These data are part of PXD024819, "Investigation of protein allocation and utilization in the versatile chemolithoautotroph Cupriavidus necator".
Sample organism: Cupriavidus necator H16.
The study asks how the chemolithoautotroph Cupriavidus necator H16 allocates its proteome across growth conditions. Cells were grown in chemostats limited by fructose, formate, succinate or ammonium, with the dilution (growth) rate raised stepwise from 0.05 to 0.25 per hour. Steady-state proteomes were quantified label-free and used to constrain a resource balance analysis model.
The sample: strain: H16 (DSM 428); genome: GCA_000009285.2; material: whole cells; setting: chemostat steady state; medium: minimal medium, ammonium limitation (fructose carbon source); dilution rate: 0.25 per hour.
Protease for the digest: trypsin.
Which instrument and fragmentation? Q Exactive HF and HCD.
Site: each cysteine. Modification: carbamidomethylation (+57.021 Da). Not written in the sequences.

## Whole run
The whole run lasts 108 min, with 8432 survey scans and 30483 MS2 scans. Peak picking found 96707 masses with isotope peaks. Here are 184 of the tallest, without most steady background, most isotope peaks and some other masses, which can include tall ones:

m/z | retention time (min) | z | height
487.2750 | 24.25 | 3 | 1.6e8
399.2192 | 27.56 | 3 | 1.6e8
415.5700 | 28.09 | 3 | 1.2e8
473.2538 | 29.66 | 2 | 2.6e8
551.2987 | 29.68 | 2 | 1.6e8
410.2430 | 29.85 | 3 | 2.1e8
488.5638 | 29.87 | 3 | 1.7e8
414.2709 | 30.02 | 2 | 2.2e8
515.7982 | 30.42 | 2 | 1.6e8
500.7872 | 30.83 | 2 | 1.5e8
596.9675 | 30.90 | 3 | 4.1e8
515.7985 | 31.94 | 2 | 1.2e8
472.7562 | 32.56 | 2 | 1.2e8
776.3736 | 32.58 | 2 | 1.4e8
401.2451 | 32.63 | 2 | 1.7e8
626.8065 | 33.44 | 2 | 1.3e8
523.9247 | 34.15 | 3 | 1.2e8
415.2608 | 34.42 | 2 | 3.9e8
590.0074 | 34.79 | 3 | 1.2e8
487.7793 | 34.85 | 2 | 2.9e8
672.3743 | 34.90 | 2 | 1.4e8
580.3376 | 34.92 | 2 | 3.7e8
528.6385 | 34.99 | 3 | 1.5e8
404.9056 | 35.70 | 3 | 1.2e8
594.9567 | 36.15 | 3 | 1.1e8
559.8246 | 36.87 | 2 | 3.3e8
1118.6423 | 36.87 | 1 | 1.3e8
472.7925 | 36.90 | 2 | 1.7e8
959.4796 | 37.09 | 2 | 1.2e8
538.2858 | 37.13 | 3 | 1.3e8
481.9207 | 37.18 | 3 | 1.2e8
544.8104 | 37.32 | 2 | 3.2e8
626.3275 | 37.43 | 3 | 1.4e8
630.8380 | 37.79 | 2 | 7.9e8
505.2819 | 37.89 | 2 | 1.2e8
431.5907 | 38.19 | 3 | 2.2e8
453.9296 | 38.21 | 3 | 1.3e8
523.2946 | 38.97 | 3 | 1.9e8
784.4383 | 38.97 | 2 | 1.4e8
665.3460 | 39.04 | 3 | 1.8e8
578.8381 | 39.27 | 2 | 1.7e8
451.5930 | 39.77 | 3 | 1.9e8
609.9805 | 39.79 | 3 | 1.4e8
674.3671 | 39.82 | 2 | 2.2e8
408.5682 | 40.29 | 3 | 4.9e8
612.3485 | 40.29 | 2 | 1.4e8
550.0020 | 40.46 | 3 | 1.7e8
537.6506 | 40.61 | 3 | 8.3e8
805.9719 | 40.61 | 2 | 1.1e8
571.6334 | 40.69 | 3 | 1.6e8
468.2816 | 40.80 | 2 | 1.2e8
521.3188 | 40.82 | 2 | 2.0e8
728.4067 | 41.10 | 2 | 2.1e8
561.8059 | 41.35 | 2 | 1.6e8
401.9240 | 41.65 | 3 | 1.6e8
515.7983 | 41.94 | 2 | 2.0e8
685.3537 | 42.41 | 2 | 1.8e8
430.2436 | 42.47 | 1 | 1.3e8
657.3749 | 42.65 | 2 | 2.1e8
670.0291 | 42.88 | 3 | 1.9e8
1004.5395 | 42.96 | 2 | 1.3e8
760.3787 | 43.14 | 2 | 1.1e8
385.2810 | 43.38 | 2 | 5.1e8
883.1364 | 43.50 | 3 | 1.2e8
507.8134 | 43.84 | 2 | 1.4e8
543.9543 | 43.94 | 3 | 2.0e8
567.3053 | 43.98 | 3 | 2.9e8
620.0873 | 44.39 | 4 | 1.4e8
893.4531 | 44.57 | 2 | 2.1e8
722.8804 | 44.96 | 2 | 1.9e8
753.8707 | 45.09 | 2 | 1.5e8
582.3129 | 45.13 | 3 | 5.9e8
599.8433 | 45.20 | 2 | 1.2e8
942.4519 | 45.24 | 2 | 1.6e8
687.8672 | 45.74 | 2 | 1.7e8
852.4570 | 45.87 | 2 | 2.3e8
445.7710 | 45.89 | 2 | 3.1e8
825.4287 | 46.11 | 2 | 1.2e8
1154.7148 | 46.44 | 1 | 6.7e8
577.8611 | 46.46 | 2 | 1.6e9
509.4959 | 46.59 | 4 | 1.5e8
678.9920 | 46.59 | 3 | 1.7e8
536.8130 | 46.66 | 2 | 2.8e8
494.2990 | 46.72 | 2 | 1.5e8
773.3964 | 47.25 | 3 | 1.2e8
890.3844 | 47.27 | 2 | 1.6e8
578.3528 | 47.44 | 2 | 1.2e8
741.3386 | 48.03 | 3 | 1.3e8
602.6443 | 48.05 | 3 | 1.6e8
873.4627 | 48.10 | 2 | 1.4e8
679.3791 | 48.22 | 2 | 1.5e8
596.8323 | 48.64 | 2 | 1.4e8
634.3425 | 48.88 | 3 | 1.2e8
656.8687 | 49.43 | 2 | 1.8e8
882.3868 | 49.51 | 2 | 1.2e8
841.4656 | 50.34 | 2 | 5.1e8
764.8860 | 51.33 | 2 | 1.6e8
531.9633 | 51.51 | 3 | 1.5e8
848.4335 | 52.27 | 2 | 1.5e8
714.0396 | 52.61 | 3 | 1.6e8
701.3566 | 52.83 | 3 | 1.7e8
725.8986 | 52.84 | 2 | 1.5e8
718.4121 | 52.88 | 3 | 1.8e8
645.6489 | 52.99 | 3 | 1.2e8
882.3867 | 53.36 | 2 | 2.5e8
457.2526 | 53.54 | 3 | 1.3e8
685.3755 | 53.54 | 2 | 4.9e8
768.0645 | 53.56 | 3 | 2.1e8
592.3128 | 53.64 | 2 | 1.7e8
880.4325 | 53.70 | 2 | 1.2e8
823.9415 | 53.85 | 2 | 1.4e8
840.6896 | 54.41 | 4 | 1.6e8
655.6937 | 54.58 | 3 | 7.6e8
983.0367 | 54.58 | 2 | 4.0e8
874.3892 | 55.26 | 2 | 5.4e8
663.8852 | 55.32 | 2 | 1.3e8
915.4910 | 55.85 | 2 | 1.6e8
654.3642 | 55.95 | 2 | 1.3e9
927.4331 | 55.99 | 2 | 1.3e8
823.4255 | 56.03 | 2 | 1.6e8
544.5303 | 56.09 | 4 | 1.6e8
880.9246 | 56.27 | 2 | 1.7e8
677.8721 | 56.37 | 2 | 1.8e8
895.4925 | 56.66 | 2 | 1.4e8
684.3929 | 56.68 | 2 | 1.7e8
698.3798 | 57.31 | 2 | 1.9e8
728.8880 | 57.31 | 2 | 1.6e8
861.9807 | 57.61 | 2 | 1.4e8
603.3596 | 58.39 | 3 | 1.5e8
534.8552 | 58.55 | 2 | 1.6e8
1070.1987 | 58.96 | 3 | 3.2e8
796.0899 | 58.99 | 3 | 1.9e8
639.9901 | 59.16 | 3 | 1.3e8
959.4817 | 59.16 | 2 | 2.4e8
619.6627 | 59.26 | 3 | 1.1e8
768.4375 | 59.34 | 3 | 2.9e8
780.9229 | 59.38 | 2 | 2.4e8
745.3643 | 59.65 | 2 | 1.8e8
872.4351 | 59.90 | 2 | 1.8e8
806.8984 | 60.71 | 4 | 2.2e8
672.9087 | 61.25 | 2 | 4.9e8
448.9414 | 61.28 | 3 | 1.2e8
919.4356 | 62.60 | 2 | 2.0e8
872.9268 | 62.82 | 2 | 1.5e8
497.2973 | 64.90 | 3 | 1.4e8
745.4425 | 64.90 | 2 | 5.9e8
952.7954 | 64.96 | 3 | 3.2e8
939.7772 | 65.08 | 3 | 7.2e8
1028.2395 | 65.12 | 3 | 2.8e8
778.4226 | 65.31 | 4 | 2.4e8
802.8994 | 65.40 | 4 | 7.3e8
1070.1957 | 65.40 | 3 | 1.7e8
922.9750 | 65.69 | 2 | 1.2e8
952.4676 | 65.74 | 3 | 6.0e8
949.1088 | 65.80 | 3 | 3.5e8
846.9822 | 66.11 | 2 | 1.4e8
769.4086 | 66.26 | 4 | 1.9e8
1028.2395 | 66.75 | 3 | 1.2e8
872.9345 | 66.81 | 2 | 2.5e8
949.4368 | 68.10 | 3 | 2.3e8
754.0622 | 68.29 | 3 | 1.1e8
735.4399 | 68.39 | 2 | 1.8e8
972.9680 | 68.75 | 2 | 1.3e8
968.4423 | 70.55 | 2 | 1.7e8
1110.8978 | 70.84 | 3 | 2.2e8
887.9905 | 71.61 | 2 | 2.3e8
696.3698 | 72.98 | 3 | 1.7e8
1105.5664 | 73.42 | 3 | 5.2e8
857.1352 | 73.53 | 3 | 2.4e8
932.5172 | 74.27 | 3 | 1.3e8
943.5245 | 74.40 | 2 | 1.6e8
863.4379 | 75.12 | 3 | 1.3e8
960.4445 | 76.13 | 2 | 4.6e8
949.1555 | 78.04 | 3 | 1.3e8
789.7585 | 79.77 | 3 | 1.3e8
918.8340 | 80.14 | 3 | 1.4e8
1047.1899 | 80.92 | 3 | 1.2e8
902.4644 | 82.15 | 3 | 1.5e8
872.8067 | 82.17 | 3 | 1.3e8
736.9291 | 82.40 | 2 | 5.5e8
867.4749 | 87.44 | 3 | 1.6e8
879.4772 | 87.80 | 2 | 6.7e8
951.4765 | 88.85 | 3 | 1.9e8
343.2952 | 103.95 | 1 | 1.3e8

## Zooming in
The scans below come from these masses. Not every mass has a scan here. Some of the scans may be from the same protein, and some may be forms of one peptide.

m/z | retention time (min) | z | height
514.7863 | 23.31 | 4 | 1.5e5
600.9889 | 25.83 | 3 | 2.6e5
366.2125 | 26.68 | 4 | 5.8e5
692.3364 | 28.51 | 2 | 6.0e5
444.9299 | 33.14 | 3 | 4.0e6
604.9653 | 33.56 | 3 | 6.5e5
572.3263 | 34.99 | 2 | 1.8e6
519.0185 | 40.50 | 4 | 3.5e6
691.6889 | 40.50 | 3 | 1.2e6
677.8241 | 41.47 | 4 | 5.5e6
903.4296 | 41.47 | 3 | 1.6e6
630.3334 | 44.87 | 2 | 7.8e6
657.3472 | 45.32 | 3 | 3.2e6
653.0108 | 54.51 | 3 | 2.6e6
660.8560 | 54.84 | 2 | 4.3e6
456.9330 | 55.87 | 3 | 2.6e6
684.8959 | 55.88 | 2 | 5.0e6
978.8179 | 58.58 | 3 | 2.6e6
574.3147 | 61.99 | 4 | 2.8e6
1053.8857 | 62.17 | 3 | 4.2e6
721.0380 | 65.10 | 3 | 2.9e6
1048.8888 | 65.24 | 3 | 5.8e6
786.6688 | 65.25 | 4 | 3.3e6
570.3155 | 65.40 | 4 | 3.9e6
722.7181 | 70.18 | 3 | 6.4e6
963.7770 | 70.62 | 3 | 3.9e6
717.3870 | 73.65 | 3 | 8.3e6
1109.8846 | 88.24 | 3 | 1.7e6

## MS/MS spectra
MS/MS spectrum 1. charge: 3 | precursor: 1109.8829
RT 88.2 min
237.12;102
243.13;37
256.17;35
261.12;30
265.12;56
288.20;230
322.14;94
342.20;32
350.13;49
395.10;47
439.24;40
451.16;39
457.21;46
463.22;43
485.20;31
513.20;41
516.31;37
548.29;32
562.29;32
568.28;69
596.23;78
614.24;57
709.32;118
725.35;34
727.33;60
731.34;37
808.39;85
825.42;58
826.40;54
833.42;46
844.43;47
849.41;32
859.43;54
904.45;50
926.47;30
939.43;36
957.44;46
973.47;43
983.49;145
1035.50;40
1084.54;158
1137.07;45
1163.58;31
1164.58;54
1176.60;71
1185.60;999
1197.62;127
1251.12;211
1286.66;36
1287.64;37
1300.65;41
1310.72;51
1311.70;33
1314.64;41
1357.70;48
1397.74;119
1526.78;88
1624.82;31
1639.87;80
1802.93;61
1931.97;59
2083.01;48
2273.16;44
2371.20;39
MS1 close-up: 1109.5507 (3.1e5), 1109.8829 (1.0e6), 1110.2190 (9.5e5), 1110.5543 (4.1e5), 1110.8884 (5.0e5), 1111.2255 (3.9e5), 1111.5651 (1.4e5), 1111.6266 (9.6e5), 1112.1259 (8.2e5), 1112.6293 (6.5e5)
Fragment assignments: y2 +LR at 288.20; y4 +LD at 516.31; y7 +GHD at 825.42; y8 +T at 926.47; y9 +G at 983.49; y10 +T at 1084.54; y11 +L at 1197.62; y12 +L at 1310.72; y13 +S at 1397.74; y14 +E at 1526.78; y15 +L at 1639.87; y16 +Y at 1802.93; y17 +E at 1931.97; y20 +PML at 2273.16; y20(2+) at 1137.07; y21(2+) +P at 1185.60; y22(2+) +M at 1251.12; y23(2+) +V at 1300.65; b2 +TY at 265.12; b3 +G at 322.14; b4 +Y at 485.20; b5 +E at 614.24; b6 +L at 727.33; b7 +V at 826.40; b8 +M at 957.44; y21-H2O(2+) at 1176.60; b5-H2O at 596.23; b6-H2O at 709.32; b7-H2O at 808.39; b8-H2O at 939.43; a2 at 237.12; a4 at 457.21; int. EL at 243.13; int. ELV at 342.20; int. GYE at 350.13; int. PPML at 439.24; int. GYEL at 463.22; int. YGYE at 513.20; int. PPMLE at 568.28; int. PPMLEY at 731.34
Plausible peptides: {"TYGYELVMPPMLEYLESLLTGTGHDLDLR picked at isotope +1": "99%"}
From: ATP phosphoribosyltransferase regulatory subunit (hisZ, Q0K971)

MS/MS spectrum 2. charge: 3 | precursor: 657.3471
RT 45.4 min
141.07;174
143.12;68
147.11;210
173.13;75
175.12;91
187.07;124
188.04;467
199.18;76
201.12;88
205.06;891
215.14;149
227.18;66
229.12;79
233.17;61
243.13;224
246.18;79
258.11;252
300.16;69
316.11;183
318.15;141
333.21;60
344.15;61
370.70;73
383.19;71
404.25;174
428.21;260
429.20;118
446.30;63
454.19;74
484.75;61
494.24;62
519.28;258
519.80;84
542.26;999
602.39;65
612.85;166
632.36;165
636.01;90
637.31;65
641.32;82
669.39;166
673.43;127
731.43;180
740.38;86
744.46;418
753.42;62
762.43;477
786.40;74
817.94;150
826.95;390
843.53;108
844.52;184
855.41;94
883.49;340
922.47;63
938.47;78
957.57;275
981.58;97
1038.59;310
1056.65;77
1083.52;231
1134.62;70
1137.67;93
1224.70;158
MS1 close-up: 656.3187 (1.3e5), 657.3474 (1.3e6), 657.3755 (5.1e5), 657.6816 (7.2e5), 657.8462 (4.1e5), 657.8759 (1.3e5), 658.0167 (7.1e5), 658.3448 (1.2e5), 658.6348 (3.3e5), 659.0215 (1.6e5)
Fragment assignments: y1 +K at 147.11; y2 +V at 246.18; y4 +GT at 404.25; y5 +N(deam) at 519.28; y6 +L at 632.36; y7 +V at 731.43; y8 +L at 844.52; y9 +H at 981.58; y10 +G at 1038.59; y10(2+) at 519.80; y11 +V at 1137.67; y12 +S at 1224.70; y12(2+) at 612.85; y13(2+) +I at 669.39; y15(2+) +GE at 762.43; y16(2+) +E at 826.95; y17(2+) +I at 883.49; b2 +GM(ox) at 205.06; b3 +I at 318.15; y15-H2O(2+) at 753.42; y16-H2O(2+) at 817.94; b2-CH4SO at 141.07; b4-CH4SO at 383.19; precursor-CH4SO(3+) at 636.01; int. IS-CO at 173.13; int. EG at 187.07; int. IS at 201.12; int. IE-CO at 215.14; int. LN(deam) at 229.12; int. IE at 243.13; int. IEG at 300.16; int. EGE at 316.11; int. IEGE at 429.20
Plausible peptides: {"GM(ox)IEGEISVGHLVLN(deam)GTVK": "99%"}
From: Integral membrane protein involved in cell shape determination (H16_A0484, Q0KED7)

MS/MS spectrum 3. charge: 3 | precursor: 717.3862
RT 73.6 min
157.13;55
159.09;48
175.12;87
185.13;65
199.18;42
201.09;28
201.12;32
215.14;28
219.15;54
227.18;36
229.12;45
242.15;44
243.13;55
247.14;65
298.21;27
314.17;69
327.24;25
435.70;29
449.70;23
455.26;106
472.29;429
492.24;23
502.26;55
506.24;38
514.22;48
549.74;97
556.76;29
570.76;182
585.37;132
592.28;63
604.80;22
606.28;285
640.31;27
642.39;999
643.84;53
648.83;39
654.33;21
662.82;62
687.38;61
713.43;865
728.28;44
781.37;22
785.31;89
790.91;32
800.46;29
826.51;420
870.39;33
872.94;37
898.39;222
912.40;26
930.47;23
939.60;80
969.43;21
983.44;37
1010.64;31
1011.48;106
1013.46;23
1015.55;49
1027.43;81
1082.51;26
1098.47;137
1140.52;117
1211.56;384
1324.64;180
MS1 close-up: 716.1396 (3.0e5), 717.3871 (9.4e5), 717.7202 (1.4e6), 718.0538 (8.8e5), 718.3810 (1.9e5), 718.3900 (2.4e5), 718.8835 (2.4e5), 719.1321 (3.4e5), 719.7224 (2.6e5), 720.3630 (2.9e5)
Fragment assignments: y1 +R at 175.12; y4 +PSI at 472.29; y5 +L at 585.37; y6 +G at 642.39; y7 +A at 713.43; y8 +L at 826.51; y9 +L at 939.60; y10 +A at 1010.64; b2 +ID at 229.12; b6 at 728.28; b7 +G at 785.31; b8 +I at 898.39; b8(2+) at 449.70; b9 +L at 1011.48; b9(2+) at 506.24; b10 +E at 1140.52; b10(2+) at 570.76; b11 +A at 1211.56; b11(2+) at 606.28; b12 +L at 1324.64; b12(2+) at 662.82; y4-NH3 at 455.26; a2 at 201.12; a8 at 870.39; int. AL-CO at 157.13; int. AL at 185.13; int. IL-CO at 199.18; int. EA at 201.09; int. LE-CO at 215.14; int. IL at 227.18; int. AGI at 242.15; int. LE at 243.13; int. ALL at 298.21; int. LEA at 314.17
Plausible peptides: {"IDMCHAGILEALLAGLPSIR": "99%"}
From: ATP phosphoribosyltransferase regulatory subunit (hisZ, Q0K971)

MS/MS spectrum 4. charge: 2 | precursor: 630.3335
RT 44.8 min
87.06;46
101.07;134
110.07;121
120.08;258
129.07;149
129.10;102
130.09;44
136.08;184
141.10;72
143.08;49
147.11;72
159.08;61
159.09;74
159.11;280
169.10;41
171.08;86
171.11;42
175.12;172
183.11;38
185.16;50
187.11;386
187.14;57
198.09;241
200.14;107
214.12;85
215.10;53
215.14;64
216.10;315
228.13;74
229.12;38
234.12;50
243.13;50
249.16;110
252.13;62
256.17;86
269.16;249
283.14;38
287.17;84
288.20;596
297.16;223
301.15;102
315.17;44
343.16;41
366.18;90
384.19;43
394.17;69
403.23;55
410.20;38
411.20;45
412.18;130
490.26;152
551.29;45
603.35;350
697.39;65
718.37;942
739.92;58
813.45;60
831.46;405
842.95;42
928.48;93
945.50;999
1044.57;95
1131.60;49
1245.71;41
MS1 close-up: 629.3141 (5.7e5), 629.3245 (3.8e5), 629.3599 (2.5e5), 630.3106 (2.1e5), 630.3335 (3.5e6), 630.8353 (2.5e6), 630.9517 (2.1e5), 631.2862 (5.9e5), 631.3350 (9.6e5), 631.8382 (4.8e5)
Fragment assignments: y1 +R at 175.12; y2 +L at 288.20; y3 +D at 403.23; y4 +S at 490.26; y5 +L at 603.35; y6 +D at 718.37; y7 +I at 831.46; y8 +N at 945.50; y9 +V at 1044.57; y10 +S at 1131.60; b2 +GA at 129.07; b3 +S at 216.10; b4 +V at 315.17; y7-H2O at 813.45; y8-NH3 at 928.48; b3-H2O at 198.09; b4-H2O at 297.16; b5-H2O at 411.20; b5-NH3 at 412.18; a2 at 101.07; a4 at 287.17; int. AS at 159.08; int. SV-CO at 159.11; int. SV-H2O at 169.10; int. SV at 187.11; int. NI-CO at 200.14; int. VN at 214.12; int. NI at 228.13; int. ID at 229.12; int. SVN-H2O at 283.14; int. SVN at 301.15; int. NID at 343.16; N immonium at 87.06
Plausible peptides: {"GASVNIDLSDLR": "99%"}
From: ATP phosphoribosyltransferase regulatory subunit (hisZ, Q0K971)

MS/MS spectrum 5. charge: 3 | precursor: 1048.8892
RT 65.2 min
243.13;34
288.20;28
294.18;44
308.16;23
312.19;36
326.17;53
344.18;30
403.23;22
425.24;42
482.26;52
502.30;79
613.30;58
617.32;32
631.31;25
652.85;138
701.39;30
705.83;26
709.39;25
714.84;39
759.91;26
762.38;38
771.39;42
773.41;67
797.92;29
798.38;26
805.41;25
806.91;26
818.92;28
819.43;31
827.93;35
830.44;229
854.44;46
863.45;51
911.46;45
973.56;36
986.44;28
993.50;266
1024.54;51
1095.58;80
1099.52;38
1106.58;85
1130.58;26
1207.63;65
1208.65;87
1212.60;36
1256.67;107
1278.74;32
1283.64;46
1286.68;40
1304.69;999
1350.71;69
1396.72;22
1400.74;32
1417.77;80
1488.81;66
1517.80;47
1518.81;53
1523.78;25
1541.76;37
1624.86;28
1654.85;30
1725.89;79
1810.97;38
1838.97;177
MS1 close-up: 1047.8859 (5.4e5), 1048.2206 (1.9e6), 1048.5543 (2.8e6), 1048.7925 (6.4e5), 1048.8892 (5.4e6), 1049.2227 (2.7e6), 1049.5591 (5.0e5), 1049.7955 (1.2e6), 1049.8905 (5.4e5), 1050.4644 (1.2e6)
Fragment assignments: y3 +IDR at 403.23; y4 +V at 502.30; y5 +D at 617.32; y7 +GV at 773.41; y8 +G at 830.44; y9 +Y at 993.50; y10 +L at 1106.58; y11 +T at 1207.63; y12 +P at 1304.69; y12(2+) at 652.85; y13 +L at 1417.77; y13(2+) at 709.39; y14 +A at 1488.81; y23(2+) at 1256.67; y25(2+) +GM at 1350.71; b2 +EL at 243.13; b3 +T at 344.18; b6 +VGM at 631.31; b13(2+) at 714.84; b14 +L at 1541.76; b14(2+) at 771.39; b15 +L at 1654.85; b15(2+) at 827.93; b16 +A at 1725.89; b16(2+) at 863.45; b17 +L at 1838.97; y12-H2O at 1286.68; y13-NH3 at 1400.74; b3-H2O at 326.17; b4-H2O at 425.24; b5-H2O at 482.26; b6-H2O at 613.30; b13-H2O(2+) at 705.83; b14-H2O(2+) at 762.38; b15-H2O(2+) at 818.92; b16-H2O(2+) at 854.44; a17 at 1810.97; int. LPT-H2O at 294.18; int. LPT at 312.19; b15-H2O(2+)+i at 819.43
Plausible peptides: {"ELTVGMPQTERDALLALPTLYGGVDVIDR picked at isotope +2": "99%"}
From: ATP phosphoribosyltransferase regulatory subunit (hisZ, Q0K971)

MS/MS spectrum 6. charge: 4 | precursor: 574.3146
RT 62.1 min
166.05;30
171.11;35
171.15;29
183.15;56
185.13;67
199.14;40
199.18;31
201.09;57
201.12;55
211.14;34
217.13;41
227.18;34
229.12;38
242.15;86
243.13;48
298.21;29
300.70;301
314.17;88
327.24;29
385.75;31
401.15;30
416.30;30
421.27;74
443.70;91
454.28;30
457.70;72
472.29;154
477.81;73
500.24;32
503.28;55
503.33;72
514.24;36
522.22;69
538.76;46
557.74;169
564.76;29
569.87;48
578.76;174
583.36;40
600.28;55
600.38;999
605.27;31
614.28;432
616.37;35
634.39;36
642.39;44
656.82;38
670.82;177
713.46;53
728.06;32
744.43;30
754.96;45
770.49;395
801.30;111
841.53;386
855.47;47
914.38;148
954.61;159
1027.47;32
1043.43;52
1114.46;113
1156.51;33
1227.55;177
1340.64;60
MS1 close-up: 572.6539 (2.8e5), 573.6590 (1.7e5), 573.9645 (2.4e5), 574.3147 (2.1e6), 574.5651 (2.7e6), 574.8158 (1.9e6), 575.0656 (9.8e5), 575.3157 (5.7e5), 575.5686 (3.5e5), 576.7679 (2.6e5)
Fragment assignments: y3 +IRK at 416.30; y4 +S at 503.33; y5 +P at 600.38; y5(2+) at 300.70; y6 +L at 713.46; y7 +G at 770.49; y7(2+) at 385.75; y8 +A at 841.53; y8(2+) at 421.27; y9 +L at 954.61; y9(2+) at 477.81; y11(2+) +AL at 569.87; y12(2+) +E at 634.39; b2 +ID at 229.12; b7 at 801.30; b7(2+) at 401.15; b8 +I at 914.38; b8(2+) at 457.70; b9 +L at 1027.47; b9(2+) at 514.24; b10 +E at 1156.51; b10(2+) at 578.76; b11 +A at 1227.55; b11(2+) at 614.28; b12 +L at 1340.64; b12(2+) at 670.82; y5-NH3 at 583.36; b11-H2O(2+) at 605.27; a2 at 201.12; int. GI at 171.11; int. LP-CO at 183.15; int. AL at 185.13; int. IL-CO at 199.18; int. EA at 201.09; int. LP at 211.14; int. IL at 227.18; int. AGI at 242.15; int. LE at 243.13; int. ALL at 298.21; int. LEA at 314.17; int. PSIR at 454.28
Plausible peptides: {"IDM(ox)CHAGILEALLAGLPSIRK": "99%"}
From: ATP phosphoribosyltransferase regulatory subunit (hisZ, Q0K971)

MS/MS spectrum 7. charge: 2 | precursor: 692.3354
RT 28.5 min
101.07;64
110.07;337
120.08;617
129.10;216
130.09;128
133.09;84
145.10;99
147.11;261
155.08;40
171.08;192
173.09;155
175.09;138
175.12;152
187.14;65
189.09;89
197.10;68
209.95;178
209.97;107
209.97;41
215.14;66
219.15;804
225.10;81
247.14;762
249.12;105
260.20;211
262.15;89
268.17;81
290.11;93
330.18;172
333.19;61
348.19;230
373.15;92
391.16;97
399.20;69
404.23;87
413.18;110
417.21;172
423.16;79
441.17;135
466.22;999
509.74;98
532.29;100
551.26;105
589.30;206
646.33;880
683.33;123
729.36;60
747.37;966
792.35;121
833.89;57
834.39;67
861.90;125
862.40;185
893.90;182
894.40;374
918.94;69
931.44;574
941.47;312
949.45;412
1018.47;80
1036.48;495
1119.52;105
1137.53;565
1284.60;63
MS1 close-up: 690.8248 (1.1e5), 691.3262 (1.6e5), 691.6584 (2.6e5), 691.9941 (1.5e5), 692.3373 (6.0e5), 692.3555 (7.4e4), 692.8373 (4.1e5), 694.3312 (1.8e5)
Fragment assignments: no ion series assigned
Plausible peptides: none found

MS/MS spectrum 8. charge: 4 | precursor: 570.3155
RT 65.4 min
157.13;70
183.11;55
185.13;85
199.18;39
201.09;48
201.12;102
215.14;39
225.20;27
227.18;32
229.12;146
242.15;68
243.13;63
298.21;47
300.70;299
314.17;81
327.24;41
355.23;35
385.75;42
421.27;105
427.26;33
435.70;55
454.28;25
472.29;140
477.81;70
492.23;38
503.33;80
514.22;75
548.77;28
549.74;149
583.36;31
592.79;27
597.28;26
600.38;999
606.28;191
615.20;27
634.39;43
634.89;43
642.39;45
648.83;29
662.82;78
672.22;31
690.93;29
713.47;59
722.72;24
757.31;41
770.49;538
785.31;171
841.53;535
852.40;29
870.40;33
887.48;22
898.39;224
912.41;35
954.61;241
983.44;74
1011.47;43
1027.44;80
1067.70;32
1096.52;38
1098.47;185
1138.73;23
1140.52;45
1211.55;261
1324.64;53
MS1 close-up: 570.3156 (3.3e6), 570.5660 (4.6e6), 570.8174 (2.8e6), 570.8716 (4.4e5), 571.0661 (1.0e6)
Relative to scan 6, the neutral mass is about 16.00 Da lighter. The peaks in common include scan 6's y6, y7, y7(2+), y8, y8(2+), y9, y9(2+) and y12(2+). Shifted by that mass: that scan's b7 to 785.31, b8 to 898.39, b9 to 1011.47, b10 to 1140.52, b11 to 1211.55.
Fragment assignments: y4 at 503.33; y5 +P at 600.38; y5(2+) at 300.70; y6 +L at 713.47; y7 +G at 770.49; y7(2+) at 385.75; y8 +A at 841.53; y8(2+) at 421.27; y9 +L at 954.61; y9(2+) at 477.81; y10 +L at 1067.70; y11 +A at 1138.73; y12(2+) +E at 634.39; y13(2+) +L at 690.93; b2 +ID at 229.12; b7 at 785.31; b8 +I at 898.39; b9 +L at 1011.47; b10 +E at 1140.52; b11 +A at 1211.55; b11(2+) at 606.28; b12 +L at 1324.64; b12(2+) at 662.82; y5-NH3 at 583.36; b11-H2O(2+) at 597.28; a2 at 201.12; a7 at 757.31; a8 at 870.40; int. AL-CO at 157.13; int. AL at 185.13; int. IL-CO at 199.18; int. EA at 201.09; int. LE-CO at 215.14; int. IL at 227.18; int. AGI at 242.15; int. LE at 243.13; int. ALL at 298.21; int. LEA at 314.17; int. AGIL at 355.23; int. ILEA at 427.26; int. PSIR at 454.28; y12(2+)+i at 634.89
Plausible peptides: {"IDMCHAGILEALLAGLPSIRK": "99%"}
From: ATP phosphoribosyltransferase regulatory subunit (hisZ, Q0K971)

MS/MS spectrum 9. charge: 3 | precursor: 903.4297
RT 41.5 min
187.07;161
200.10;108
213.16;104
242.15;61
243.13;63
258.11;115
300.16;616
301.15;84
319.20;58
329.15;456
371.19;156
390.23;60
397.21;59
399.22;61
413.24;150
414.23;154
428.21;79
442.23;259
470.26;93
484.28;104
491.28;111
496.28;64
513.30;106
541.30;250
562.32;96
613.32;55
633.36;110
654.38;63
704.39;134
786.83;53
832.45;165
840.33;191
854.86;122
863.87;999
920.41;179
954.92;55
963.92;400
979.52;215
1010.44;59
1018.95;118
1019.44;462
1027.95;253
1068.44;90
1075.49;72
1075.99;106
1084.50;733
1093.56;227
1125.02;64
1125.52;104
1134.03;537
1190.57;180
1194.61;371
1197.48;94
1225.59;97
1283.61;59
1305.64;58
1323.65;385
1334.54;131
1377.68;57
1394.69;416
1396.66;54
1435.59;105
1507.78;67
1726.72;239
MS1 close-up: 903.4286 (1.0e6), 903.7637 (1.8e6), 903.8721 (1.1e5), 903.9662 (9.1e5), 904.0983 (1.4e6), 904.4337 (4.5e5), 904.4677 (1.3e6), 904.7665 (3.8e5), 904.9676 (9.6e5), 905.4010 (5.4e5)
Fragment assignments: y6 at 840.33; y8 +LD at 1068.44; y9 +E at 1197.48; y10 +H at 1334.54; y11 +T at 1435.59; y12(2+) +H at 786.83; y14 +PG at 1726.72; y14(2+) at 863.87; y15(2+) +L at 920.41; y16(2+) +S at 963.92; y17(2+) +Q at 1027.95; y18(2+) +I at 1084.50; y19(2+) +V at 1134.03; y20(2+) +I at 1190.57; y22(2+) +GE at 1283.61; b3 +AAG at 200.10; b4 +E at 329.15; b5 +I at 442.23; b6 +V at 541.30; b7 +I at 654.38; y14-H2O(2+) at 854.86; y16-H2O(2+) at 954.92; y17-H2O(2+) at 1018.95; y17-NH3(2+) at 1019.44; y18-H2O(2+) at 1075.49; y18-NH3(2+) at 1075.99; y19-H2O(2+) at 1125.02; y19-NH3(2+) at 1125.52; a4 at 301.15; a5 at 414.23; a6 at 513.30; int. GE at 187.07; int. IV at 213.16; int. IQ at 242.15; int. EI at 243.13; int. AGE at 258.11; int. GEI at 300.16; int. AGEI at 371.19; int. GEIV at 399.22
Plausible peptides: {"AAGEIVIQSLPGHTHELDEFNCDR": "99%"}
From: ATP phosphoribosyltransferase regulatory subunit (hisZ, Q0K971)

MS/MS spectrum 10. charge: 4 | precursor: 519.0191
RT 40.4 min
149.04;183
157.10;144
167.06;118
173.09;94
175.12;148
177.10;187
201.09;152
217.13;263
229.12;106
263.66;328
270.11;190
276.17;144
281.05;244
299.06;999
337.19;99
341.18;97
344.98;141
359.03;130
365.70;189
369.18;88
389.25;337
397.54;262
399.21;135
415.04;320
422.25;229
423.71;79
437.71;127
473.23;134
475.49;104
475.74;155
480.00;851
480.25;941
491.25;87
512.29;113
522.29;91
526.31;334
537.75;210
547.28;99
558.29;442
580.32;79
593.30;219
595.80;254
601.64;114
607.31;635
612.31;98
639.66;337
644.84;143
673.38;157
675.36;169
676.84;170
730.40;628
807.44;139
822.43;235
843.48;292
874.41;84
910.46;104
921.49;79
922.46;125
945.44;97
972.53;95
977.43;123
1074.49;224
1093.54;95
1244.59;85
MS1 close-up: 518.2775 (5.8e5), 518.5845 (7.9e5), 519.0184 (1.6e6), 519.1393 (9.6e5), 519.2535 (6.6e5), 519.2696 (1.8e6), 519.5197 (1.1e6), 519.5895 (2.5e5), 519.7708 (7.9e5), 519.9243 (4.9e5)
Fragment assignments: y1 +R at 175.12; y2 +T at 276.17; y3 +L at 389.25; y4 +H at 526.31; y4(2+) at 263.66; y5 +F at 673.38; y5(2+) at 337.19; y6 +G at 730.40; y6(2+) at 365.70; y7 +L at 843.48; y7(2+) at 422.25; y8 +E at 972.53; y9(2+) +A at 522.29; y14(3+) at 558.29; y15(2+) +F at 910.46; y15(3+) at 607.31; y16(3+) +P at 639.66; y16(4+) at 480.00; b2 +GV at 157.10; y16(4+)+i at 480.25
Plausible peptides: {"GVPFTRDEQAELGFHLTR": "99%"}
From: L-aspartate oxidase (nadB, Q0K7B0)

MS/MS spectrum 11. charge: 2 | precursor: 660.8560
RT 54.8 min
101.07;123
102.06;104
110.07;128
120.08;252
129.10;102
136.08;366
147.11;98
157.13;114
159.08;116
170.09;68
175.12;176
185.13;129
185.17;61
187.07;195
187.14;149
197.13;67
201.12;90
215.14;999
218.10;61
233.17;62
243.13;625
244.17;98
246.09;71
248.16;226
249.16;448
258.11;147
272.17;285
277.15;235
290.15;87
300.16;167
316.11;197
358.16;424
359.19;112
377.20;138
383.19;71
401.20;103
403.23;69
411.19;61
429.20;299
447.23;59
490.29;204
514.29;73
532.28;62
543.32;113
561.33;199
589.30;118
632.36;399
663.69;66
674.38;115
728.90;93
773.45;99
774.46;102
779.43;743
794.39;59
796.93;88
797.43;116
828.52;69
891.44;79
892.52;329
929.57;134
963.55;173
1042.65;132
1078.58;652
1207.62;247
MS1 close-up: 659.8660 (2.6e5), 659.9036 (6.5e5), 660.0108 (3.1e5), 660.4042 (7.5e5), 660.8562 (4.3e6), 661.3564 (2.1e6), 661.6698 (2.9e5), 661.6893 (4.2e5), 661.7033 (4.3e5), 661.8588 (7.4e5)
Fragment assignments: y1 +K at 147.11; y2 +T at 248.16; y3 +E at 377.20; y4 +L at 490.29; y5 +A at 561.33; y6 +A at 632.36; y7 +F at 779.43; y8 +L at 892.52; y9 +A at 963.55; y10 +D at 1078.58; y11 +E at 1207.62; b2 +IE at 243.13; b3 +D at 358.16; b4 +A at 429.20; y1-H2O at 129.10; y3-H2O at 359.19; y5-H2O at 543.32; b4-H2O at 411.19; a2 at 215.14; a4 at 401.20; int. AL-CO at 157.13; int. DA-CO at 159.08; int. AL at 185.13; int. DA at 187.07; int. FAA at 290.15; int. DAL at 300.16; int. EDA at 316.11; int. ALFA at 403.23; int. DALF at 447.23; E immonium at 102.06; F immonium at 120.08
Plausible peptides: {"IEDALFAALETK": "99%"}
From: ATP phosphoribosyltransferase regulatory subunit (hisZ, Q0K971)

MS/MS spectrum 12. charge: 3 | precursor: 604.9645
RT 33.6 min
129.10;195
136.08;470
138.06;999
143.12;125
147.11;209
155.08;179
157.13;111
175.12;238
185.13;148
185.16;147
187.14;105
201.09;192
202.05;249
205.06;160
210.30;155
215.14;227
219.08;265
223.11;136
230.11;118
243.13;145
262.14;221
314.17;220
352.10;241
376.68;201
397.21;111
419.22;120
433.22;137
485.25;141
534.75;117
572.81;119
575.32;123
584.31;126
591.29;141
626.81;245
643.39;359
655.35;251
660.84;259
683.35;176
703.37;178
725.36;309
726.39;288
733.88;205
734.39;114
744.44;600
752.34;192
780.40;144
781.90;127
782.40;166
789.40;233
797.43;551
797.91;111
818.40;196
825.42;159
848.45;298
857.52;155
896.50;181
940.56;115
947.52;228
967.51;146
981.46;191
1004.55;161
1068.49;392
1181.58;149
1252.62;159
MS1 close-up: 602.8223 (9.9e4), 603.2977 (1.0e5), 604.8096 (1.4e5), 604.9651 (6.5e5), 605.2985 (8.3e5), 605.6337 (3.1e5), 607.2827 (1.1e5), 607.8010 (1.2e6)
Fragment assignments: y1 +K at 147.11; y2 +D at 262.14; y6 at 703.37; y7 +D at 818.40; y8 +Y at 981.46; y9 +S at 1068.49; y9(2+) at 534.75; y10 +L at 1181.58; y10(2+) at 591.29; y11 +A at 1252.62; y11(2+) at 626.81; y12(2+) +I at 683.35; y13(2+) +T at 733.88; y14(2+) +Q at 797.91; b2 +AM(ox) at 219.08; y1-H2O at 129.10; y14-NH3(2+) at 789.40; b2-CH4SO at 155.08; Y immonium at 136.08
Plausible peptides: {"AM(ox)QTIALSYDAVRDDK": "99%"}
From: Uncharacterized protein (H16_A0883, Q0KD91)
Likely interfering peptide: GM(ox)M(ox)LTGGGALLR [z=2] - y1 at 175.12; b2 at 205.06; b3 at 352.10; y7 at 643.39; y8 at 744.44; y9 at 857.52; y10 at 1004.55

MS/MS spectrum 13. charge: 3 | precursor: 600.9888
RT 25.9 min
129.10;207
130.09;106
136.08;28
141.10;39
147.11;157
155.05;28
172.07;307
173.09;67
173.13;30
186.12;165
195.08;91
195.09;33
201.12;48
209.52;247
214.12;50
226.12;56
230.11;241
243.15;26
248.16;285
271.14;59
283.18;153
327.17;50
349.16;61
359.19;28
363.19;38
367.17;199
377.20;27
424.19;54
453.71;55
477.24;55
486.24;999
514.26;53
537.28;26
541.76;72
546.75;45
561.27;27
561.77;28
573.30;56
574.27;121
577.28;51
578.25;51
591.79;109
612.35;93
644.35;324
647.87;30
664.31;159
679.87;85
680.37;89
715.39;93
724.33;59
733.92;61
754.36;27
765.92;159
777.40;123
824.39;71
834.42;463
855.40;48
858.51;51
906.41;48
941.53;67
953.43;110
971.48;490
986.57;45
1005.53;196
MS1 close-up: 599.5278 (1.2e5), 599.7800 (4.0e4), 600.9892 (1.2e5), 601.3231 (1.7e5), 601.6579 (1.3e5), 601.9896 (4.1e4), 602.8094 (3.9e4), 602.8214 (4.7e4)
Fragment assignments: y1 +K at 147.11; y3 +SE at 363.19; y9 at 1005.53; y12(2+) +PGK at 644.35; y13(2+) +A at 679.87; y14(2+) +A at 715.39; y15(2+) +T at 765.92; b2 +GN at 172.07; b3 +V at 271.14; b6 +TAA at 514.26; y1-H2O at 129.10; y1-NH3 at 130.09; y3-H2O(2+) at 173.09; y9-CH4SO at 941.53; y12-CH4SO(2+) at 612.35; y13-CH4SO(2+) at 647.87; y15-CH4SO(2+) at 733.92; b2-NH3 at 155.05; a3 at 243.15; int. APG at 226.12; int. PGK at 283.18; y13(2+)+i at 680.37
Plausible peptides: {"GNVTAAPGKPSM(ox)LVVSEK": "90%"}
From: Integral membrane protein involved in cell shape determination (H16_A0484, Q0KED7)

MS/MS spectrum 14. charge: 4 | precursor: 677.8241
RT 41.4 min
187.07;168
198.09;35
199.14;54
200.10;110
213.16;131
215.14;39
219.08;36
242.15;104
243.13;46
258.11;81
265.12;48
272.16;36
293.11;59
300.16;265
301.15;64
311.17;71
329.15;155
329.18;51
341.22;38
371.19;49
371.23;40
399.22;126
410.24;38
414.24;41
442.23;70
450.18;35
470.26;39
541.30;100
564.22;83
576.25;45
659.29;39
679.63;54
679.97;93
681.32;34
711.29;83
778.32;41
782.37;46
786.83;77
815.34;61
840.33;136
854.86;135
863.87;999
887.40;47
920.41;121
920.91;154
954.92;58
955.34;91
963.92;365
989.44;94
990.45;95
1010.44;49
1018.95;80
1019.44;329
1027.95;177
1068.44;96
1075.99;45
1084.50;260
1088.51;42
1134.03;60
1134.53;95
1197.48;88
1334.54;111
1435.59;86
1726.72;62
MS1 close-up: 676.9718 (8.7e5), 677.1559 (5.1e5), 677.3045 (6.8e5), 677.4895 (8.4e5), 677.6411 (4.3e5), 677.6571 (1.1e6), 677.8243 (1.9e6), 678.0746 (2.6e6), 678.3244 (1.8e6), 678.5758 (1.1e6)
The same neutral mass as scan 9, at another charge and at about the same time. Recurring here: that scan's y12(2+), y14, y14(2+), y15(2+), y16(2+), y17(2+), y18(2+) and y19(2+).
Fragment assignments: y3 +CDR at 450.18; y4 +N at 564.22; y5 +F at 711.29; y6 +E at 840.33; y8 +LD at 1068.44; y9 +E at 1197.48; y10 +H at 1334.54; y11 +T at 1435.59; y12(2+) +H at 786.83; y13(2+) +G at 815.34; y14 +P at 1726.72; y14(2+) at 863.87; y14(3+) at 576.25; y15(2+) +L at 920.41; y16(2+) +S at 963.92; y17(2+) +Q at 1027.95; y18(2+) +I at 1084.50; y19(2+) +V at 1134.03; b3 +AAG at 200.10; b4 +E at 329.15; b5 +I at 442.23; b6 +V at 541.30; y14-H2O(2+) at 854.86; y16-H2O(2+) at 954.92; y17-H2O(2+) at 1018.95; y17-NH3(2+) at 1019.44; y18-NH3(2+) at 1075.99; a4 at 301.15; a5 at 414.24; int. GE at 187.07; int. IV at 213.16; int. EI-CO at 215.14; int. IQ at 242.15; int. EI at 243.13; int. AGE at 258.11; int. GEI at 300.16; int. IQS-H2O at 311.17; int. IQS at 329.18; int. VIQ at 341.22; int. AGEI at 371.19; int. GEIV at 399.22; int. PGHTHE at 659.29; y15(2+)+i at 920.91; y19(2+)+i at 1134.53
Plausible peptides: {"AAGEIVIQSLPGHTHELDEFNCDR": "99%"}
From: ATP phosphoribosyltransferase regulatory subunit (hisZ, Q0K971)

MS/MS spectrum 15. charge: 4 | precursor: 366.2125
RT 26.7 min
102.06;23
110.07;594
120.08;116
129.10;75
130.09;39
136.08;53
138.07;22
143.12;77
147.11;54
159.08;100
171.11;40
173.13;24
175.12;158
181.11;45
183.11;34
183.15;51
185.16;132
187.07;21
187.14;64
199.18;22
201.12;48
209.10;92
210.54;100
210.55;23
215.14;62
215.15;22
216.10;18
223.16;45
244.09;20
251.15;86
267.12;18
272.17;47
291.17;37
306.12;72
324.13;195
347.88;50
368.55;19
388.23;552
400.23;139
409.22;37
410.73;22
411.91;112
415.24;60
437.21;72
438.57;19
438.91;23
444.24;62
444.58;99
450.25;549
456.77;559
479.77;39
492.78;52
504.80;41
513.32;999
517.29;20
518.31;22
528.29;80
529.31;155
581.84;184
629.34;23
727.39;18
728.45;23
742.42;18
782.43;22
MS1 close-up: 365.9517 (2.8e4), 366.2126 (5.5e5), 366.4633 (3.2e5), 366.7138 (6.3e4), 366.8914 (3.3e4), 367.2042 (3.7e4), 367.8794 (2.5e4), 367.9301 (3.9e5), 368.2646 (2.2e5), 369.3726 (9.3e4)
Fragment assignments: y1 +R at 175.12; y5 at 529.31; y7(2+) +NR at 400.23; y8(2+) +L at 456.77; y9(2+) +L at 513.32; y10(2+) +H at 581.84; y10(3+) at 388.23; y11(3+) +A at 411.91; y12(3+) +D at 450.25; b4 at 437.21; y7-NH3 at 782.43; y9-NH3(2+) at 504.80; a2 at 201.12; a4 at 409.22; int. DA-CO at 159.08; int. AH-CO at 181.11; int. DA at 187.07; int. AH at 209.10; int. HL-CO at 223.16; int. HL at 251.15; int. DAH at 324.13; H immonium at 110.07
Plausible peptides: {"IDAHLLNRPGVTR": "99%"}
From: ATP phosphoribosyltransferase regulatory subunit (hisZ, Q0K971)

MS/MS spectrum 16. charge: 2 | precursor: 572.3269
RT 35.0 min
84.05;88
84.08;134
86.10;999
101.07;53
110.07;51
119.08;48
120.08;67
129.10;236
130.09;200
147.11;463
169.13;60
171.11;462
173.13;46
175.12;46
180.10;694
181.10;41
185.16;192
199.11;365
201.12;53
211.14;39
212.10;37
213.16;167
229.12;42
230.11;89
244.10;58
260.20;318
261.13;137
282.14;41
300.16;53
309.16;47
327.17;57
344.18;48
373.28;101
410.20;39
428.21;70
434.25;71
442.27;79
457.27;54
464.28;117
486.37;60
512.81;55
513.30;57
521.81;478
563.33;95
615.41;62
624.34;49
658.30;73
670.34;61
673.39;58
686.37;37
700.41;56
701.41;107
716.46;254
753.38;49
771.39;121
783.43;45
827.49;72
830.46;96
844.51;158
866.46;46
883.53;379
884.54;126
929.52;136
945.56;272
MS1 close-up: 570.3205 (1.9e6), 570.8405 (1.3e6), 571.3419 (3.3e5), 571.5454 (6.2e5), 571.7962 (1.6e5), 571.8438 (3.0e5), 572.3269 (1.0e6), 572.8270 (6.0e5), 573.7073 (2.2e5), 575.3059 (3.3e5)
Fragment assignments: y1 +K at 147.11; y2 +I at 260.20; y6 at 673.39; y8 +PL at 883.53; y8(2+) at 442.27; b2 +LM(ox) at 261.13; y1-H2O at 129.10; y1-NH3 at 130.09; int. GEI-H2O at 282.14; int. GEI at 300.16; int. QGEI at 428.21; int. PLVQGE at 624.34; E-H2O immonium at 84.05; K-NH3 immonium at 84.08; L/I immonium at 86.10; Q immonium at 101.07
Plausible peptides: {"LM(ox)PLVQGEIK": "90%"}
From: Integral membrane protein involved in cell shape determination (H16_A0484, Q0KED7)

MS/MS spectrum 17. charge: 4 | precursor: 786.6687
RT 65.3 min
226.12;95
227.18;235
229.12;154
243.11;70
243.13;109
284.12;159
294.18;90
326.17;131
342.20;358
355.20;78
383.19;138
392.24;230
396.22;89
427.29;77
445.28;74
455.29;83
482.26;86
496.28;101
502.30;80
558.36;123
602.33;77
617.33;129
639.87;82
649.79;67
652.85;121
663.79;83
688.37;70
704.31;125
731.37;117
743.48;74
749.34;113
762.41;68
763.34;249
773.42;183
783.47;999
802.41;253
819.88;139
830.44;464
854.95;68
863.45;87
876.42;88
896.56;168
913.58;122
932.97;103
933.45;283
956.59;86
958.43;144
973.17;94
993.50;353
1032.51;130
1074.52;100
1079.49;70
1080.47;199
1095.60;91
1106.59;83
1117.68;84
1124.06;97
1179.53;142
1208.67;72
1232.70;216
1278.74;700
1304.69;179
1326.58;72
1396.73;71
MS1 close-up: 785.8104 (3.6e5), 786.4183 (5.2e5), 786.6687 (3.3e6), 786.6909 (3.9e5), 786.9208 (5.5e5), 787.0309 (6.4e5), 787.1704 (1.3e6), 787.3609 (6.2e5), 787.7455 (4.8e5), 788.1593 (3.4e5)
Fragment assignments: y4 at 502.30; y5 +D at 617.33; y7 +GV at 773.42; y8 +G at 830.44; y9 +Y at 993.50; y10 +L at 1106.59; y12 +PT at 1304.69; y12(2+) at 652.85; b2 +EL at 243.13; b16(2+) at 863.45; b3-H2O at 326.17; b5-H2O at 482.26
Plausible peptides: {"ELTVGMPQTERDALLALPTLYGGVDVIDR picked at isotope +1": "90%"}
From: ATP phosphoribosyltransferase regulatory subunit (hisZ, Q0K971)

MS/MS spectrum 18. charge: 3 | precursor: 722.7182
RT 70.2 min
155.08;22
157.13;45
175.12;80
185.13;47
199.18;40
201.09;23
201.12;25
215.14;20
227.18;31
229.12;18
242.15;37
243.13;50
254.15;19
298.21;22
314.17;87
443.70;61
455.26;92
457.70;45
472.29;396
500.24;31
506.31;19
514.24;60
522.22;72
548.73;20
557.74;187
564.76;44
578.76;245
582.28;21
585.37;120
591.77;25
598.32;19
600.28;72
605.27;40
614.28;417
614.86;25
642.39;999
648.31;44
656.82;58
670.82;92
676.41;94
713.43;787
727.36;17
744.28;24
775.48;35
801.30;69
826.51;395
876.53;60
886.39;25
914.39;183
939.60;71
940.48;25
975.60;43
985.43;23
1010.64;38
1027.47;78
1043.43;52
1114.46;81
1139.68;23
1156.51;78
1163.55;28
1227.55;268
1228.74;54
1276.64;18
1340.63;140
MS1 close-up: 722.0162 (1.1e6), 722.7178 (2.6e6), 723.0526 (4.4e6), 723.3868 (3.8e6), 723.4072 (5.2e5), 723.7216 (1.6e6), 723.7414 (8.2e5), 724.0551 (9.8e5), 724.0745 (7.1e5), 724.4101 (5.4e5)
Against scan 3, this peptide measures about 16.00 Da heavier. The peaks in common include that scan's y1, y4, y5, y6, y7, y8, y9 and y10. Moved by the same mass, divided by the ion's charge: that scan's b6 to 744.28, b7 to 801.30, b8 to 914.39, b8(2+) to 457.70, b9 to 1027.47.
Fragment assignments: y1 +R at 175.12; y4 +PSI at 472.29; y5 +L at 585.37; y6 +G at 642.39; y7 +A at 713.43; y8 +L at 826.51; y9 +L at 939.60; y10 +A at 1010.64; y11 +E at 1139.68; b2 +ID at 229.12; b6 at 744.28; b7 +G at 801.30; b8 +I at 914.39; b8(2+) at 457.70; b9 +L at 1027.47; b9(2+) at 514.24; b10 +E at 1156.51; b10(2+) at 578.76; b11 +A at 1227.55; b11(2+) at 614.28; b12 +L at 1340.63; b12(2+) at 670.82; b13(2+) +L at 727.36; y4-NH3 at 455.26; b11-CH4SO at 1163.55; b11-H2O(2+) at 605.27; b12-CH4SO at 1276.64; a2 at 201.12; a8 at 886.39; int. AL-CO at 157.13; int. AL at 185.13; int. IL-CO at 199.18; int. EA at 201.09; int. LE-CO at 215.14; int. IL at 227.18; int. AGI at 242.15; int. LE at 243.13; int. ALL at 298.21; int. LEA at 314.17
Plausible peptides: {"IDM(ox)CHAGILEALLAGLPSIR": "99%"}
From: ATP phosphoribosyltransferase regulatory subunit (hisZ, Q0K971)

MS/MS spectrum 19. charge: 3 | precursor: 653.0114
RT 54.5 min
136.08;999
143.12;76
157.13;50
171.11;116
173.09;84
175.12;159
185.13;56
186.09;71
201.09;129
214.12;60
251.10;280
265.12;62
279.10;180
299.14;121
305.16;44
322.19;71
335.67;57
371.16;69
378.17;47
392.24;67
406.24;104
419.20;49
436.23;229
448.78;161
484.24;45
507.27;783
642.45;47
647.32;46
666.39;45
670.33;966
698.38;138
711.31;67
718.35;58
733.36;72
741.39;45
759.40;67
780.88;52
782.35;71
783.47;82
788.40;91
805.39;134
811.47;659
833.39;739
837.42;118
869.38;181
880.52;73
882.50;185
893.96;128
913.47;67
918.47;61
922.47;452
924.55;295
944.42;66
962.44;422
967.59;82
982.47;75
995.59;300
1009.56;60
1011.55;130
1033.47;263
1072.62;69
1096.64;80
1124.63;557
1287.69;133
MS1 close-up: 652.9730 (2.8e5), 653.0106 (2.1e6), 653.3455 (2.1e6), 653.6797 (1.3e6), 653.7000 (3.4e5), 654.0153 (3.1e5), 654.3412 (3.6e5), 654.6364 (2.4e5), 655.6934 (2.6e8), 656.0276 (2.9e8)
Fragment assignments: y1 +R at 175.12; y2 +F at 322.19; y3 +N at 436.23; y4 +A at 507.27; y5 +Y at 670.33; y5(2+) at 335.67; y6 +Y at 833.39; y7 +E at 962.44; y8 +A at 1033.47; y12(2+) at 780.88; y13(2+) +L at 837.42; y14(2+) +L at 893.96; y15(2+) +G at 922.47; b2 +IG at 171.11; b7 at 811.47; b7(2+) at 406.24; b8 +I at 924.55; b9 +A at 995.59; b10 +E at 1124.63; b11 +Y at 1287.69; y2-NH3 at 305.16; y3-NH3 at 419.20; y7-H2O at 944.42; y15-H2O(2+) at 913.47; a2 at 143.12; a7 at 783.47; a9 at 967.59; a10 at 1096.64; int. IA-CO at 157.13; int. AE-CO at 173.09; int. IA at 185.13; int. AN at 186.09; int. AE at 201.09; Y immonium at 136.08
Plausible peptides: {"IGLLREEIAEYYANFR": "99%"}
From: L-aspartate oxidase (nadB, Q0K7B0)

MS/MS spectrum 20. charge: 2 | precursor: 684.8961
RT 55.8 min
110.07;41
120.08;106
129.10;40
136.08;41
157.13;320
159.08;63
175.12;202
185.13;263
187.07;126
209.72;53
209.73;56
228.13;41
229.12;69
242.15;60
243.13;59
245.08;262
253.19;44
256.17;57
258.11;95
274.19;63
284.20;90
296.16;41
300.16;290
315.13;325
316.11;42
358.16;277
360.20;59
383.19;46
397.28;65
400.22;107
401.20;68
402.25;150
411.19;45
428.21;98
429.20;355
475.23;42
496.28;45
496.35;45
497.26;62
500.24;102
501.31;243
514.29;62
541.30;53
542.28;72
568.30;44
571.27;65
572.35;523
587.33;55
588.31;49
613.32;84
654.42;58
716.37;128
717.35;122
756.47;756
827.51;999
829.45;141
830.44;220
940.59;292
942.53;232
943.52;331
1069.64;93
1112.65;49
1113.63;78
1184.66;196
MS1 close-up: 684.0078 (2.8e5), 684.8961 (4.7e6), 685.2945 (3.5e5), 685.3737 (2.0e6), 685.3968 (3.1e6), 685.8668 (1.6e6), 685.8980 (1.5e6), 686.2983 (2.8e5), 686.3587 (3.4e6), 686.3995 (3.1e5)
Fragment assignments: y1 +R at 175.12; y2 +V at 274.19; y3 +Q at 402.25; y4 +V at 501.31; y5 +A at 572.35; y7 +AL at 756.47; y8 +A at 827.51; y9 +L at 940.59; y10 +E at 1069.64; y11 +D at 1184.66; b2 +AL at 185.13; b3 +D at 300.16; b4 +E at 429.20; b5 +L at 542.28; b6 +A at 613.32; b4-H2O at 411.19; a2 at 157.13; a4 at 401.20; a5 at 514.29; int. VQ at 228.13; int. LD at 229.12; int. EL at 243.13; int. DE at 245.08; int. LAA at 256.17; int. LAV at 284.20; int. LDE at 358.16
Plausible peptides: {"ALDELAALAVQVR": "99%"}
From: ATP phosphoribosyltransferase regulatory subunit (hisZ, Q0K971)

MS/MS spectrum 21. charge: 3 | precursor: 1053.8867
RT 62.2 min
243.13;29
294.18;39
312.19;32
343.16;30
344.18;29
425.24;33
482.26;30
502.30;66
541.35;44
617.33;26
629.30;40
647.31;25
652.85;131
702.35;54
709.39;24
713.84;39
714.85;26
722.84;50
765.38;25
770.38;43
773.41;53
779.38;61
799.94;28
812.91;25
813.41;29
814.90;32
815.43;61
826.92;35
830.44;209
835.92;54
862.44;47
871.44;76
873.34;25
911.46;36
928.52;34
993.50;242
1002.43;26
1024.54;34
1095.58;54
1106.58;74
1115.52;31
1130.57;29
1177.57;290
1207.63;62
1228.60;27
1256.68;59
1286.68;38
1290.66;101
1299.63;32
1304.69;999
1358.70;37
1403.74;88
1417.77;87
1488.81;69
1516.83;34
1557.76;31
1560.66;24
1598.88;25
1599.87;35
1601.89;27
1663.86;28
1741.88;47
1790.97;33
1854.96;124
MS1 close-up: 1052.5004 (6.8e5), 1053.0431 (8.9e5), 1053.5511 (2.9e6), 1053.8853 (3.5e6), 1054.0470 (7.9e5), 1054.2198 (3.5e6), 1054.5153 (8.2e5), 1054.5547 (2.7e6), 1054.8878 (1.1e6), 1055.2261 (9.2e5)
Fragment assignments: y4 at 502.30; y5 +D at 617.33; y7 +GV at 773.41; y8 +G at 830.44; y9 +Y at 993.50; y10 +L at 1106.58; y11 +T at 1207.63; y12 +P at 1304.69; y12(2+) at 652.85; y13 +L at 1417.77; y13(2+) at 709.39; y14 +A at 1488.81; y15 +L at 1601.89; y23(2+) at 1256.68; y25(2+) +GM(ox) at 1358.70; b2 +EL at 243.13; b3 +T at 344.18; b6 +VGM(ox) at 647.31; b13(2+) at 722.84; b14 +L at 1557.76; b14(2+) at 779.38; b15(2+) +L at 835.92; b16 +A at 1741.88; b16(2+) at 871.44; b17 +L at 1854.96; y8-NH3 at 813.41; y12-H2O at 1286.68; b4-H2O at 425.24; b5-H2O at 482.26; b6-H2O at 629.30; b13-H2O(2+) at 713.84; b14-H2O(2+) at 770.38; b15-H2O(2+) at 826.92; b16-H2O(2+) at 862.44; b17-CH4SO at 1790.97; int. LPT-H2O at 294.18; int. LPT at 312.19
Plausible peptides: {"ELTVGM(ox)PQTERDALLALPTLYGGVDVIDR picked at isotope +1": "99%"}
From: ATP phosphoribosyltransferase regulatory subunit (hisZ, Q0K971)

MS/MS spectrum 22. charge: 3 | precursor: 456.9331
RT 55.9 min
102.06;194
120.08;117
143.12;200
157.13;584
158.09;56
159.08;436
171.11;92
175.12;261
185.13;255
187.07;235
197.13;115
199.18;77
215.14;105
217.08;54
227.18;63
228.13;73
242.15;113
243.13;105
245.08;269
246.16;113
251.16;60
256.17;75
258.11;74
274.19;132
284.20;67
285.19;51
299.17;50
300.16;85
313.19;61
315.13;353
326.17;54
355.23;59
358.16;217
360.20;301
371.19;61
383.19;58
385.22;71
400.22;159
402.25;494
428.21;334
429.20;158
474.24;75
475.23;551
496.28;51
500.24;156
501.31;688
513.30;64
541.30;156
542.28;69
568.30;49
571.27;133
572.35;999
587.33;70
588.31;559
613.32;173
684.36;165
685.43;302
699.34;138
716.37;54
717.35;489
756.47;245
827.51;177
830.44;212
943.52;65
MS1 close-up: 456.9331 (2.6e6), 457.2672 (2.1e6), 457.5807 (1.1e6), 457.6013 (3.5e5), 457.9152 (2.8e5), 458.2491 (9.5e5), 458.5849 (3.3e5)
Same neutral mass as scan 20, in a different charge state and at about the same time. Shared peaks include that scan's b6, y1, y2, y3, y4, y5, y7 and y8.
Fragment assignments: y1 +R at 175.12; y2 +V at 274.19; y3 +Q at 402.25; y4 +V at 501.31; y4(2+) at 251.16; y5 +A at 572.35; y6 +L at 685.43; y7 +A at 756.47; y8 +A at 827.51; b2 +AL at 185.13; b3 +D at 300.16; b4 +E at 429.20; b5 +L at 542.28; b6 +A at 613.32; b7 +A at 684.36; y1-NH3 at 158.09; y3-NH3 at 385.22; a2 at 157.13; int. AV-CO at 143.12; int. AV at 171.11; int. EL-CO at 215.14; int. DE-CO at 217.08; int. VQ at 228.13; int. EL at 243.13; int. DE at 245.08; int. LAA at 256.17; int. LAV at 284.20; int. AVQ at 299.17; int. ALAV at 355.23; int. LDE at 358.16; E immonium at 102.06
Plausible peptides: {"ALDELAALAVQVR": "99%"}
From: ATP phosphoribosyltransferase regulatory subunit (hisZ, Q0K971)

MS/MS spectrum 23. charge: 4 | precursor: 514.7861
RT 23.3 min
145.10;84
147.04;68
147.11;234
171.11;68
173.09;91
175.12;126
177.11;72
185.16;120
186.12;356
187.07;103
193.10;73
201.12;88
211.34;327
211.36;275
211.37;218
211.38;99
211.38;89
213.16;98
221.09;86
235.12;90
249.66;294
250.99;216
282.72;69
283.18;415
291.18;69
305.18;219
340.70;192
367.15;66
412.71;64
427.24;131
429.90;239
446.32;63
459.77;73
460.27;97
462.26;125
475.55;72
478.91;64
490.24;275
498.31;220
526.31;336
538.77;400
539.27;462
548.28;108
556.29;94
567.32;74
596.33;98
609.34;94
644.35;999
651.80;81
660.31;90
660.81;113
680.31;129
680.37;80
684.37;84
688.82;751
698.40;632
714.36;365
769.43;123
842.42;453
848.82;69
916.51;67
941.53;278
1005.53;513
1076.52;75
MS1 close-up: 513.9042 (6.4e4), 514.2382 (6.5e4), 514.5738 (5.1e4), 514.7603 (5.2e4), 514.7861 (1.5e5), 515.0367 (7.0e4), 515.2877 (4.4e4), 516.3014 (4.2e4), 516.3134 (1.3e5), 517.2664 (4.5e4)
Relative to scan 13, this peptide measures about 255.17 Da heavier. Shared peaks include that scan's y1, y9 and y12(2+). Shifted by that mass: that scan's b2 to 427.24 (b4 here), b3 to 526.31 (b5 here), b6 to 769.43 (b8 here).
Fragment assignments: y1 +K at 147.11; y4 +VSE at 462.26; y9 at 1005.53; y10(2+) +K at 567.32; y12(2+) +PG at 644.35; y12(3+) at 429.90; b4 at 427.24; b5 +V at 526.31; b7 +TA at 698.40; b8 +A at 769.43; y3-H2O(2+) at 173.09; y9-CH4SO at 941.53; b6-H2O at 609.34; b6-H2O(2+) at 305.18; b7-H2O(2+) at 340.70; a5 at 498.31; int. PGK at 283.18
Plausible peptides: {"VRGNVTAAPGKPSM(ox)LVVSEK": "90%"}
From: Integral membrane protein involved in cell shape determination (H16_A0484, Q0KED7)

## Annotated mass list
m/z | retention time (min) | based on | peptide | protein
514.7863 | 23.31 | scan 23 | VRGNVTAAPGKPSM(ox)LVVSEK | Integral membrane protein involved in cell shape determination (Q0KED7)
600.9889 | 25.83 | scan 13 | GNVTAAPGKPSM(ox)LVVSEK | Integral membrane protein involved in cell shape determination (Q0KED7)
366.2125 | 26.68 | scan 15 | IDAHLLNRPGVTR | hisZ
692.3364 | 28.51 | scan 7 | unknown | -
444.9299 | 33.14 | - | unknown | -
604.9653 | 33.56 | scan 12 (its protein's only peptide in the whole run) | AM(ox)QTIALSYDAVRDDK | Uncharacterized protein (Q0KD91) (rests on one peptide)
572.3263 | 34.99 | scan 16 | LM(ox)PLVQGEIK | Integral membrane protein involved in cell shape determination (Q0KED7)
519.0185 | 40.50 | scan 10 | GVPFTRDEQAELGFHLTR | nadB
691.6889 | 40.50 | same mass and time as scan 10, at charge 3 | GVPFTRDEQAELGFHLTR | nadB
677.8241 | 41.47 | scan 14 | AAGEIVIQSLPGHTHELDEFNCDR | hisZ
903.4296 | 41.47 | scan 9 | AAGEIVIQSLPGHTHELDEFNCDR | hisZ
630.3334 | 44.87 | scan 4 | GASVNIDLSDLR | hisZ
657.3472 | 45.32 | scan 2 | GM(ox)IEGEISVGHLVLN(deam)GTVK | Integral membrane protein involved in cell shape determination (Q0KED7)
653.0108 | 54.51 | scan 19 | IGLLREEIAEYYANFR | nadB
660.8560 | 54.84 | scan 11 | IEDALFAALETK | hisZ
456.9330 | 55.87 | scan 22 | ALDELAALAVQVR | hisZ
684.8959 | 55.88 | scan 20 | ALDELAALAVQVR | hisZ
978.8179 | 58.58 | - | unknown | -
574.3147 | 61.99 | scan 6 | IDM(ox)CHAGILEALLAGLPSIRK | hisZ
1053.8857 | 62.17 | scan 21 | ELTVGM(ox)PQTERDALLALPTLYGGVDVIDR picked at isotope +1 | hisZ
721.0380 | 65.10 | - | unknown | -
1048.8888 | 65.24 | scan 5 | ELTVGMPQTERDALLALPTLYGGVDVIDR picked at isotope +2 | hisZ
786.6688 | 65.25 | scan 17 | ELTVGMPQTERDALLALPTLYGGVDVIDR picked at isotope +1 | hisZ
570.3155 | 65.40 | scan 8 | IDMCHAGILEALLAGLPSIRK | hisZ
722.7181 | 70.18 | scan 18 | IDM(ox)CHAGILEALLAGLPSIR | hisZ
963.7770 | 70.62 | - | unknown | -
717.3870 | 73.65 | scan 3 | IDMCHAGILEALLAGLPSIR | hisZ
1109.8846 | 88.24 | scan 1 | TYGYELVMPPMLEYLESLLTGTGHDLDLR picked at isotope +1 | hisZ

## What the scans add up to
- Scans 1, 3, 4, 5, 6, 8, 9, 11, 14, 15, 17, 18, 20, 21 and 22: 9 peptides of ATP phosphoribosyltransferase regulatory subunit (hisZ, Q0K971). These scans cover residues 35-63, 89-101, 159-191, 198-226, 240-264 and 346-369 of its 383 residues.
- Scans 2, 13, 16 and 23: 4 peptides of Integral membrane protein involved in cell shape determination (H16_A0484, Q0KED7). These scans cover residues 37-75 and 113-122 of its 162 residues.
- Scans 10 and 19: 2 peptides of L-aspartate oxidase (nadB, Q0K7B0). These scans cover residues 95-112 and 458-473 of its 530 residues.